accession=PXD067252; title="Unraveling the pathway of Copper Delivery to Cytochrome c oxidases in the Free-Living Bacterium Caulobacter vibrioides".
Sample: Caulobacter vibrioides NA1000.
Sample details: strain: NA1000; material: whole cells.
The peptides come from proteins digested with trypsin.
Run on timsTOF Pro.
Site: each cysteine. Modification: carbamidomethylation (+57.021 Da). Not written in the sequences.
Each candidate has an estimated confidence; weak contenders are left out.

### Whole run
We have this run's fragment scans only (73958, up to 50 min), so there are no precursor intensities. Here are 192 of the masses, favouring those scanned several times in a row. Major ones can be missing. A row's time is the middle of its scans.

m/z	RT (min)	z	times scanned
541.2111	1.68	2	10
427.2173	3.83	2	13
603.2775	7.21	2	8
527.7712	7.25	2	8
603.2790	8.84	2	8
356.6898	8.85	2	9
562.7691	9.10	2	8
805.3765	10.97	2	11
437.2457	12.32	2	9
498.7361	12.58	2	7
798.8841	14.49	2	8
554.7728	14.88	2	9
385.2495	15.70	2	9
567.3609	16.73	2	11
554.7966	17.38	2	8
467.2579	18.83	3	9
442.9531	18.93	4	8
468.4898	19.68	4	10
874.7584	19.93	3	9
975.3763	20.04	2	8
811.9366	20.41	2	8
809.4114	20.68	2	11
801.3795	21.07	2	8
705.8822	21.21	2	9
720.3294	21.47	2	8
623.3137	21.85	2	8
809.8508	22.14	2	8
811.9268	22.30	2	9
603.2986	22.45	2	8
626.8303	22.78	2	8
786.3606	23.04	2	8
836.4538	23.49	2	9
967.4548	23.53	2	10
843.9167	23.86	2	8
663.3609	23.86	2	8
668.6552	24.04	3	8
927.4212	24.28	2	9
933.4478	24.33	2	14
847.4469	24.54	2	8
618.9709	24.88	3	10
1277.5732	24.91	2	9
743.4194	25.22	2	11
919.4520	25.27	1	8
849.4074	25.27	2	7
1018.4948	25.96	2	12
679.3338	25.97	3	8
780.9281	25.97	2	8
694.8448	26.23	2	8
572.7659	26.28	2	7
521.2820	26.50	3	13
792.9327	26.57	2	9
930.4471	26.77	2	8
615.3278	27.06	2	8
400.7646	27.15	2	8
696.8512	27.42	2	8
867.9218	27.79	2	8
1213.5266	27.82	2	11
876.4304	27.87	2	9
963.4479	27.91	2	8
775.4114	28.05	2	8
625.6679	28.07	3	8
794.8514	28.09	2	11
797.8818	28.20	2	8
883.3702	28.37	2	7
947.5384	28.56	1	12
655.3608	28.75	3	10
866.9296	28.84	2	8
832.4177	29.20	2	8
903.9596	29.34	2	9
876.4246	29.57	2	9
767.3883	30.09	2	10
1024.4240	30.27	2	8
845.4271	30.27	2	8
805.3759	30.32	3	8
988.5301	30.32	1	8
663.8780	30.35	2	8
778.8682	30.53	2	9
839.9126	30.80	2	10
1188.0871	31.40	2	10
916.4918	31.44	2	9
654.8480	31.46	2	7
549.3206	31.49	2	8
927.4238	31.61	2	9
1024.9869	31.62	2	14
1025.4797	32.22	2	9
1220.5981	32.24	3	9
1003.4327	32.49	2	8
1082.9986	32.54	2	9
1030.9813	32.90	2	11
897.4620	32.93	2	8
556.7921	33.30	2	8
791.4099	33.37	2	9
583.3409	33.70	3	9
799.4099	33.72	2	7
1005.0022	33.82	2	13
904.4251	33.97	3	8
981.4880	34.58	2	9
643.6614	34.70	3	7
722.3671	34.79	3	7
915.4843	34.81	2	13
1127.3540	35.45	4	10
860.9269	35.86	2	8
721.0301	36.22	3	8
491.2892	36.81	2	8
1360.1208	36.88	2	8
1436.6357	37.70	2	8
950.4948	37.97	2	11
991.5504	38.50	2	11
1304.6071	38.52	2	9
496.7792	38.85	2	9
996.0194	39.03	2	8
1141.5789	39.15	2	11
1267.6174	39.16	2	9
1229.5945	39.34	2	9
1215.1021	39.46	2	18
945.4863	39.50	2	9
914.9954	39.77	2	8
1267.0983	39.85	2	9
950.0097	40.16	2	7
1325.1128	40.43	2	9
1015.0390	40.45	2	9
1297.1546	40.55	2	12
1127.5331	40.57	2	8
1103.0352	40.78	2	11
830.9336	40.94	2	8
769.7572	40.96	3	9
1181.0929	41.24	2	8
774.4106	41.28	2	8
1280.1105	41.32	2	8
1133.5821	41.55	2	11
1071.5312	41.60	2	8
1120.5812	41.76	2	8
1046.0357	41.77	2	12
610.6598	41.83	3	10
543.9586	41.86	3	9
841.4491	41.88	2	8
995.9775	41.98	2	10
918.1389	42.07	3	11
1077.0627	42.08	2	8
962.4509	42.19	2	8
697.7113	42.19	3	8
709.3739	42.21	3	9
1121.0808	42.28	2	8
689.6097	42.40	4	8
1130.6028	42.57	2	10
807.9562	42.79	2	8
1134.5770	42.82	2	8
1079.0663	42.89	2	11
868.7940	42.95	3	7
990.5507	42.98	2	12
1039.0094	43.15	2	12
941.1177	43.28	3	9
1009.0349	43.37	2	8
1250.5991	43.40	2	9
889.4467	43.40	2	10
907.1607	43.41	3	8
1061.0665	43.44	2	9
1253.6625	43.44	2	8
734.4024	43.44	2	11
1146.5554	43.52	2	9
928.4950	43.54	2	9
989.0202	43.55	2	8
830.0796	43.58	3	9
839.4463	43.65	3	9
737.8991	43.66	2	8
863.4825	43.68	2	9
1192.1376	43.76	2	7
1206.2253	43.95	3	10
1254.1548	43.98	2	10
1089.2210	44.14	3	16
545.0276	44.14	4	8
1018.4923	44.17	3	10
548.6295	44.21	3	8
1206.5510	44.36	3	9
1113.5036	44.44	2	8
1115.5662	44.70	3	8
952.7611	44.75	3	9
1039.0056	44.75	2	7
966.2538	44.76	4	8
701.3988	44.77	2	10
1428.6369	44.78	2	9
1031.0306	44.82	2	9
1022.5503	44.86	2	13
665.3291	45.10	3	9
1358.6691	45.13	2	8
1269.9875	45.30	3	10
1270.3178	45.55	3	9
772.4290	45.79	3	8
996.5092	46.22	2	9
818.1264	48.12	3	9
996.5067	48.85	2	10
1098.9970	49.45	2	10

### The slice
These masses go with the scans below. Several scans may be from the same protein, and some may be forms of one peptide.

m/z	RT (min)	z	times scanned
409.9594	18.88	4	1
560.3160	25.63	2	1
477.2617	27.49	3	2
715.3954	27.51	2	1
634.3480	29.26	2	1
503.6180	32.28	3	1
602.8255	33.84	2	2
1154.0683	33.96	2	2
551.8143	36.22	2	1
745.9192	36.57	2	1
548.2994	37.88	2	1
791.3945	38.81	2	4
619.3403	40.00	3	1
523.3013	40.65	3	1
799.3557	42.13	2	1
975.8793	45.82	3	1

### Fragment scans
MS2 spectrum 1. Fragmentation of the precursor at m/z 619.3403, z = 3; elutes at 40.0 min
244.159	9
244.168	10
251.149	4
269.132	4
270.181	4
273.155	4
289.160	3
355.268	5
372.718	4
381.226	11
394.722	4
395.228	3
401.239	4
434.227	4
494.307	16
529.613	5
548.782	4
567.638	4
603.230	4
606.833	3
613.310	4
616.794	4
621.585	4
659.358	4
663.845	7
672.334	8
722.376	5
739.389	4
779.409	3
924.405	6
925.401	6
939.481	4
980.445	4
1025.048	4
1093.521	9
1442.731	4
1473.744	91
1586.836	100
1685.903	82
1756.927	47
Explained peaks: y13+ at 1586.836 | y12+ at 1473.744 | y14+ at 1685.903 | y15+ at 1756.927 | y4+ at 494.307 | y3+ at 381.226 | y2+ at 244.168 | y11++ at 663.845 | y13+++ at 529.613 | b3+ at 270.181 | int(LH) at 251.149 | b7++ at 401.239
Interpretation: VAVLFDRFEGLDLHPK [99%]

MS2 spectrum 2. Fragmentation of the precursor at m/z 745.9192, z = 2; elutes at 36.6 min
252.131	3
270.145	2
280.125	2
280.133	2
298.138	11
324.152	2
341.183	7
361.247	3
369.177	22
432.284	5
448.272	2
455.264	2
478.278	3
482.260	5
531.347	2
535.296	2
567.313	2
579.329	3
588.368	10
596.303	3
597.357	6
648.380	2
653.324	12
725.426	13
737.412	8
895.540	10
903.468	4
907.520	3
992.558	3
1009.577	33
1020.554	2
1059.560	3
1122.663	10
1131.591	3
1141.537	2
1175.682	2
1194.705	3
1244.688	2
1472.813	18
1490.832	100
Explained peaks: parent+ at 1490.832 | y10+ at 1009.577 | b4+ at 369.177 | y7+ at 725.426 | b7+ at 653.324 | b3+ at 298.138 | y11+ at 1122.663 | y6+ at 588.368 | y9+ at 895.540 | parent-NH3++ at 737.412 | a4+ at 341.183 | y12++ at 597.357 | y4+ at 432.284 | b5+ at 482.260 | b9+ at 903.468 | b11+ at 1059.560 | y10-NH3+ at 992.558 | y3+ at 361.247 | b6+ at 596.303 | a3+ at 270.145 | y12-H2O+ at 1175.682 | y5+ at 531.347 | b3-H2O+ at 280.125 | y9++ at 448.272
Interpretation: [Gln->pyro-Glu]-QSVAINGIHGVALTK [99%]

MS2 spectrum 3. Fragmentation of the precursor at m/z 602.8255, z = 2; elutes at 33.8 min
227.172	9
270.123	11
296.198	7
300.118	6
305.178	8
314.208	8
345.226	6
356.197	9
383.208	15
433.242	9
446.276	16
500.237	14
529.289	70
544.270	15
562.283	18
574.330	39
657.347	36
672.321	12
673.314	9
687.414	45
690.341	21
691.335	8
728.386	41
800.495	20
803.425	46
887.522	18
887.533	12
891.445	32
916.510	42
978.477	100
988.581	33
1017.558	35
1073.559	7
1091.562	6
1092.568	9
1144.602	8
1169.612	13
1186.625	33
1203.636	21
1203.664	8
Explained peaks: y8+ at 978.477 | y4+ at 529.289 | y6+ at 728.386 | y5+ at 657.347 | y7+ at 891.445 | b2+ at 227.172 | b3+ at 314.208 | b3-H2O+ at 296.198 | y9-H2O+ at 1073.559 | y9+ at 1091.562
Interpretation: ILSYAQPAWR [99%]

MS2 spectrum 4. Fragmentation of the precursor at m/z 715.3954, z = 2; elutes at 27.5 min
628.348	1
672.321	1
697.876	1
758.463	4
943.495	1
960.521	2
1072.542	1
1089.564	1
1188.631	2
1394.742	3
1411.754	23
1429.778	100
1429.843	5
Explained peaks: parent+ at 1429.778 | y6+ at 758.463 | y8+ at 960.521 | y10+ at 1188.631 | y9+ at 1089.564 | y9-NH3+ at 1072.542 | b6+ at 672.321 | y8-NH3+ at 943.495
Interpretation: QLVESDINSLRR [90%]

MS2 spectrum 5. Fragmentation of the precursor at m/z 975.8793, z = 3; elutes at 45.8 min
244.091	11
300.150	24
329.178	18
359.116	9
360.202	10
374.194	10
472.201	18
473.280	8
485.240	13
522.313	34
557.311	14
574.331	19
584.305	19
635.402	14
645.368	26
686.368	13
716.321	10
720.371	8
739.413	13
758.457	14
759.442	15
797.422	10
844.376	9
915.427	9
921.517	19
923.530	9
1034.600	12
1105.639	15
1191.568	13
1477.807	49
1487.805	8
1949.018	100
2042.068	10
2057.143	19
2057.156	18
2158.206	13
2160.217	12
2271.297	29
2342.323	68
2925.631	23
Explained peaks: y21+ at 2342.323 | y4+ at 522.313 | y20+ at 2271.297 | b3+ at 300.150 | parent+ at 2925.631 | b6+ at 584.305 | y18+ at 2057.156 | y5+ at 635.402 | y19+ at 2158.206 | b5+ at 485.240 | y13-H2O+ at 1487.805
Interpretation: IADQGVAITPDLLILADNACLILPLHR [90%]

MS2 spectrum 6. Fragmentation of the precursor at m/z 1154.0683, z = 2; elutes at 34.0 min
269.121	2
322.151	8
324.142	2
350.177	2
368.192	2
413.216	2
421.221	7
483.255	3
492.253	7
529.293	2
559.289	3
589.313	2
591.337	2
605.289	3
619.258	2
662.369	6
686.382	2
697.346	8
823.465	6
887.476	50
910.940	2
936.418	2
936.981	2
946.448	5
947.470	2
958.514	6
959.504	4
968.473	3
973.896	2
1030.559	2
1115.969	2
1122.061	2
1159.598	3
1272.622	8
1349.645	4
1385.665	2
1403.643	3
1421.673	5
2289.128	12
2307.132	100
Explained peaks: parent+ at 2307.132 | y9+ at 887.476 | b8-NH3+ at 697.346 | y13+ at 1272.622 | y2+ at 322.151 | y4+ at 492.253 | y3+ at 421.221 | y6+ at 662.369 | y10+ at 958.514 | b10-H2O+ at 946.448 | b14+ at 1349.645 | b15-NH3+ at 1403.643 | y19++ at 910.940 | y5+ at 591.337
Interpretation: STLANAGVSYANEAAPAGAVAVM[Oxidation]R [90%]

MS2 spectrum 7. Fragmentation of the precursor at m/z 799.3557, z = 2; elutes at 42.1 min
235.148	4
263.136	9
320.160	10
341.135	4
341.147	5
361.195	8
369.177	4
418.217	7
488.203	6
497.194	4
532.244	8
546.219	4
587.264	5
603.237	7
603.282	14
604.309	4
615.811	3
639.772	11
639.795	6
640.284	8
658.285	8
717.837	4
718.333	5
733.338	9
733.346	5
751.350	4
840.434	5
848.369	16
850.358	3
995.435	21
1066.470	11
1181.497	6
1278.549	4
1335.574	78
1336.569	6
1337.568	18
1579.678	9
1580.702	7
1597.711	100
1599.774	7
Explained peaks: parent+ at 1597.711 | y11+ at 1335.574 | y7+ at 995.435 | y6+ at 848.369 | b6+ at 603.282 | y10++ at 639.772 | y8+ at 1066.470 | b3+ at 320.160 | b2+ at 263.136 | y5+ at 733.338 | y2+ at 361.195 | b5+ at 532.244 | y3+ at 418.217 | y11+ isotope at 1336.569 | y9+ at 1181.497 | int(GPDA) at 341.147 | y12++ isotope at 718.333 | y4-NH3+ at 587.264 | int(VGPD) at 369.177 | y12++ at 717.837 | y10+ at 1278.549 | int(PDAFD) at 546.219 | y4+ at 604.309 | a2+ at 235.148
Interpretation: YVGPDAFDEWGWR [99%]

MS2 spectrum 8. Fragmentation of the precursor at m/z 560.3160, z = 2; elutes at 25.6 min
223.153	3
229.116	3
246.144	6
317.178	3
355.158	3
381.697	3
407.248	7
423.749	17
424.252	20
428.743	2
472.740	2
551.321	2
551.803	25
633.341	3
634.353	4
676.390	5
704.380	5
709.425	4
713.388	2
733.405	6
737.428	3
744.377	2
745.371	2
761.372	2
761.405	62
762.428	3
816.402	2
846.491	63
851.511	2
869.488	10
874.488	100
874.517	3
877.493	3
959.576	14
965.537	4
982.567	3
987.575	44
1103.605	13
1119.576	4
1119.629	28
Explained peaks: none
Interpretation: no reliable match

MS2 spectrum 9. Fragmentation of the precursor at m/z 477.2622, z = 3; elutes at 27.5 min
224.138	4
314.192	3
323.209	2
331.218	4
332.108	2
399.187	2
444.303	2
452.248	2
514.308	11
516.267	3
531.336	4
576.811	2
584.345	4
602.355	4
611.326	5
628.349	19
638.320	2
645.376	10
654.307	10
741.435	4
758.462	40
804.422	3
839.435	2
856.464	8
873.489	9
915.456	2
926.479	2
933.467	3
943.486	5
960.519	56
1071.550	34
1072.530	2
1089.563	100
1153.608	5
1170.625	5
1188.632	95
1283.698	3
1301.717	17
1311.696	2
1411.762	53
The same neutral mass as scan 4, at another charge and at about the same time. Recurring here: scan 4's y6+, y8+, y9+ and y10+.
Explained peaks: y9+ at 1089.563 | y10+ at 1188.632 | y8+ at 960.519 | y6+ at 758.462 | y9-H2O+ at 1071.550 | y5-NH3+ at 628.349 | y11+ at 1301.717 | y4-NH3+ at 514.308 | b6-H2O+ at 654.307 | y5+ at 645.376 | y7+ at 873.489 | y7-NH3+ at 856.464 | y10-H2O+ at 1170.625 | y8-NH3+ at 943.486 | b2-H2O+ at 224.138 | y4+ at 531.336 | y6-NH3+ at 741.435 | y2+ at 331.218 | y11-H2O+ at 1283.698 | y2-NH3+ at 314.192 | y3+ at 444.303 | y9-NH3+ at 1072.530 | int(ESD) at 332.108 | b4-H2O+ at 452.248 | b3-H2O+ at 323.209
Interpretation: QLVESDINSLRR [99%]

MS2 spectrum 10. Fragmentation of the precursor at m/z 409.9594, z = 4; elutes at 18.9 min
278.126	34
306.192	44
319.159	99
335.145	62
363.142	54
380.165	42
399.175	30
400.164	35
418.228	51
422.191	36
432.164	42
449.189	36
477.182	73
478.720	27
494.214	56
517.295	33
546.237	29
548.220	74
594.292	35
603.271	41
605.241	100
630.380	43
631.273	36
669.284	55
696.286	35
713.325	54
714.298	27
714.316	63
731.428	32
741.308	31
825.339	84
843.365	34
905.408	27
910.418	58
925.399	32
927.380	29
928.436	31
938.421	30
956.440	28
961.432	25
Explained peaks: y3+ at 319.159 | y4+ at 418.228 | y6+ at 630.380 | y5+ at 517.295 | y7+ at 731.428
Interpretation: FQGGHNAGHTLVVDGK [90%]

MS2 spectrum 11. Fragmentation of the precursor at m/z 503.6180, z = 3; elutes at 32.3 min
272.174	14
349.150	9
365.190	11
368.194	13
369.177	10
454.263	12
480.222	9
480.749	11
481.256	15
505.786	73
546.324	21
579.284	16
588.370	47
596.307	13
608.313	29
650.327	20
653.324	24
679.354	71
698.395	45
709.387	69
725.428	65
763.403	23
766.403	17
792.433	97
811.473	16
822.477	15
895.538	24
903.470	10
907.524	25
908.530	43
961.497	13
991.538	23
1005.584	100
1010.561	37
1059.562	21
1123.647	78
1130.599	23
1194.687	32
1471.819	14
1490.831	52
Compared with scan 2, this peptide measures about 18.01 Da heavier. The peaks in common include that scan's y6+, y7+ and y9+.
Explained peaks: y11+ at 1123.647 | y10++ at 505.786 | y7+ at 725.428 | y6+ at 588.370 | y10+ at 1010.561 | y12+ at 1194.687 | y9+ at 895.538 | b7-H2O+ at 653.324 | b12-H2O+ at 1130.599 | b11-H2O+ at 1059.562 | b8-H2O+ at 766.403 | b4-H2O+ at 368.194 | b6-H2O+ at 596.307 | b10-H2O++ at 480.749 | int(GIHG) at 365.190 | b4-NH3+ at 369.177 | b9-H2O+ at 903.470
Interpretation: QSVAIN[Deamidated]GIHGVALTK [90%]

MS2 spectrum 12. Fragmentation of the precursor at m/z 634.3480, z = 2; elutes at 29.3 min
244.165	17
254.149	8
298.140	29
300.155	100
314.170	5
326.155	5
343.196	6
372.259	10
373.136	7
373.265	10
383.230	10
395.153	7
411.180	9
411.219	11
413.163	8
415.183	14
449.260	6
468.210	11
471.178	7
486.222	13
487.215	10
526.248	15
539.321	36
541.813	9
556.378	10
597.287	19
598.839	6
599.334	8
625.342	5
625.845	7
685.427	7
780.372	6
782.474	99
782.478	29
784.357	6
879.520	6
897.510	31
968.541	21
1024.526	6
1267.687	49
Explained peaks: b3+ at 300.155 | parent+ at 1267.687 | int(PEALK) at 539.321 | y8+ at 897.510 | y7+ at 782.478 | int(PEA) at 298.140 | y9+ at 968.541 | y2+ at 244.165 | int(DLAD) at 415.183 | b5+ at 486.222 | b5-H2O+ at 468.210 | y5+ at 556.378 | y3+ at 372.259 | y7-NH3++ at 383.230 | y6+ at 685.427 | parent-NH3++ at 625.845 | y8++ at 449.260 | y11++ at 598.839 | b10+ at 1024.526 | int(EAL) at 314.170 | parent-H2O++ at 625.342
Interpretation: ADLADPEALKPK [99%]

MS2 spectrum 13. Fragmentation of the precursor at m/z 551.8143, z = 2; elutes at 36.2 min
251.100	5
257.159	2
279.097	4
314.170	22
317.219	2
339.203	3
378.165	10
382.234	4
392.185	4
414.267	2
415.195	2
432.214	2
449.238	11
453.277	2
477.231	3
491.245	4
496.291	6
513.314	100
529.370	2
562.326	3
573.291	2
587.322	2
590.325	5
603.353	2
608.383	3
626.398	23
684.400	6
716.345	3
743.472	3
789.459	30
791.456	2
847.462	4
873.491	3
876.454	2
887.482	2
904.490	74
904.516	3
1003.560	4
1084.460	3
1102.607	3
Explained peaks: y5+ at 513.314 | y8+ at 904.490 | y7+ at 789.459 | y6+ at 626.398 | b3+ at 314.170 | a4+ at 449.238 | int(VDY) at 378.165 | y5-NH3+ at 496.291 | int(DY-CO) at 251.100 | b5+ at 590.325 | y9+ at 1003.560 | int(DY) at 279.097 | b4+ at 477.231 | int(LPAG) at 339.203 | a5+ at 562.326 | y5++ at 257.159
Interpretation: VVDYLPAGLR [99%]

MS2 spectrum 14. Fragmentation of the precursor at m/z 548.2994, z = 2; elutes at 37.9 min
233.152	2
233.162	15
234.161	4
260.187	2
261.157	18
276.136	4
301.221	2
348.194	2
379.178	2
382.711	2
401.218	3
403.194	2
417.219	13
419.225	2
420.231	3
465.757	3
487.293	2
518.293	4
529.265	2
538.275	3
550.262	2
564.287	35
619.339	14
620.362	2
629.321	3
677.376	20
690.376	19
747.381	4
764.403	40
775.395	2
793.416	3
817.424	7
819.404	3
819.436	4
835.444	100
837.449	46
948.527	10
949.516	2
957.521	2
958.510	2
Explained peaks: y7+ at 835.444 | y6+ at 764.403 | y4+ at 564.287 | y5+ at 677.376 | b2+ at 261.157 | a2+ at 233.162 | y3+ at 417.219 | y8+ at 948.527 | y7-H2O+ at 817.424 | int(FQ) at 276.136 | y6-NH3+ at 747.381 | b4-H2O+ at 401.218 | y8-H2O++ at 465.757 | b4+ at 419.225 | int(SLF) at 348.194 | y6++ at 382.711
Interpretation: FIASLFQNR [99%]

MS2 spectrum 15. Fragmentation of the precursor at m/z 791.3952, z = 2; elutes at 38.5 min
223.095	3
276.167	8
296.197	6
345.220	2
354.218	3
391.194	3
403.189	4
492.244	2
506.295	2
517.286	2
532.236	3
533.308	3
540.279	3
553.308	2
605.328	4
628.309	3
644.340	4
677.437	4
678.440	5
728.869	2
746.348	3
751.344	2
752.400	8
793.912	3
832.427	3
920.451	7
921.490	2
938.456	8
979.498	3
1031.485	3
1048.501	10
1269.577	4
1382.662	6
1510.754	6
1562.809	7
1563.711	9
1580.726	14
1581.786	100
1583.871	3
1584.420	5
Explained peaks: y13+ at 1510.754 | y7+ at 832.427 | b5+ at 532.236 | y8+ at 979.498
Interpretation: APYAEAFGQWSNLK [60%]; or other [40%]

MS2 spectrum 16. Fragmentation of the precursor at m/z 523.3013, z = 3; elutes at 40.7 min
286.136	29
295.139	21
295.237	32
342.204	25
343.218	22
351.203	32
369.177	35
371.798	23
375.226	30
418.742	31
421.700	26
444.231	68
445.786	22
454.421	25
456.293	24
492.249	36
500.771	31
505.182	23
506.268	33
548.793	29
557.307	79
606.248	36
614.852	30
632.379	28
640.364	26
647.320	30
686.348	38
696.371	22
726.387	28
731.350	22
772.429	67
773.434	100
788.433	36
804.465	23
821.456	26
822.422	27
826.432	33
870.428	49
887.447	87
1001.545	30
Explained peaks: y7+ at 887.447 | y9++ at 557.307 | y7++ at 444.231 | y7-NH3+ at 870.428 | y8-NH3++ at 492.249 | y8++ at 500.771 | y9-NH3++ at 548.793 | b3+ at 342.204
Interpretation: LDLLLIGQNHLYR [90%]

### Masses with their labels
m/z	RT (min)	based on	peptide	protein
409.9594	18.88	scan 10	FQGGHNAGHTLVVDGK	purA
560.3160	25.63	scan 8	unknown	-
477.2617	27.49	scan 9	QLVESDINSLRR	-
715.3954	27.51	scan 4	QLVESDINSLRR	-
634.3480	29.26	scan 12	ADLADPEALKPK	purA
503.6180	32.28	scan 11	QSVAIN[Deamidated]GIHGVALTK	purA
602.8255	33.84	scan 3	ILSYAQPAWR	purA
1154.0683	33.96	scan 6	STLANAGVSYANEAAPAGAVAVM[Oxidation]R	Major facilitator superfamily transporter (A0A0H3C3L7)
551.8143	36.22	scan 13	VVDYLPAGLR	purA
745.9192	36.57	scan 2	[Gln->pyro-Glu]-QSVAINGIHGVALTK	purA
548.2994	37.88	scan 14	FIASLFQNR	ftsX
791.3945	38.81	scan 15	APYAEAFGQWSNLK (uncertain)	Major facilitator superfamily transporter (A0A0H3C3L7), if the peptide is right
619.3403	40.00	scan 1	VAVLFDRFEGLDLHPK	nth
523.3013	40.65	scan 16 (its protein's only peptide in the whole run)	LDLLLIGQNHLYR	Heparan-alpha-glucosaminide N-acetyltransferase catalytic domain-containing protein (A0A0H3C5T0) (rests on one peptide)
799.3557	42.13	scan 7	YVGPDAFDEWGWR	Major facilitator superfamily transporter (A0A0H3C3L7)
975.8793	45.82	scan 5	IADQGVAITPDLLILADNACLILPLHR	purA

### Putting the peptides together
- Scans 2, 3, 5, 10, 11, 12 and 13: 6 peptides of Adenylosuccinate synthetase (purA, B8H3C9). These scans cover residues 33-48, 85-111, 148-159, 195-204, 315-329 and 351-360 of its 428 residues.
- Scans 6 and 7: 2 peptides of Major facilitator superfamily transporter (CCNA_00025, A0A0H3C3L7). These scans cover residues 181-193 and 379-402 of its 550 residues. Scan 15 may belong here too.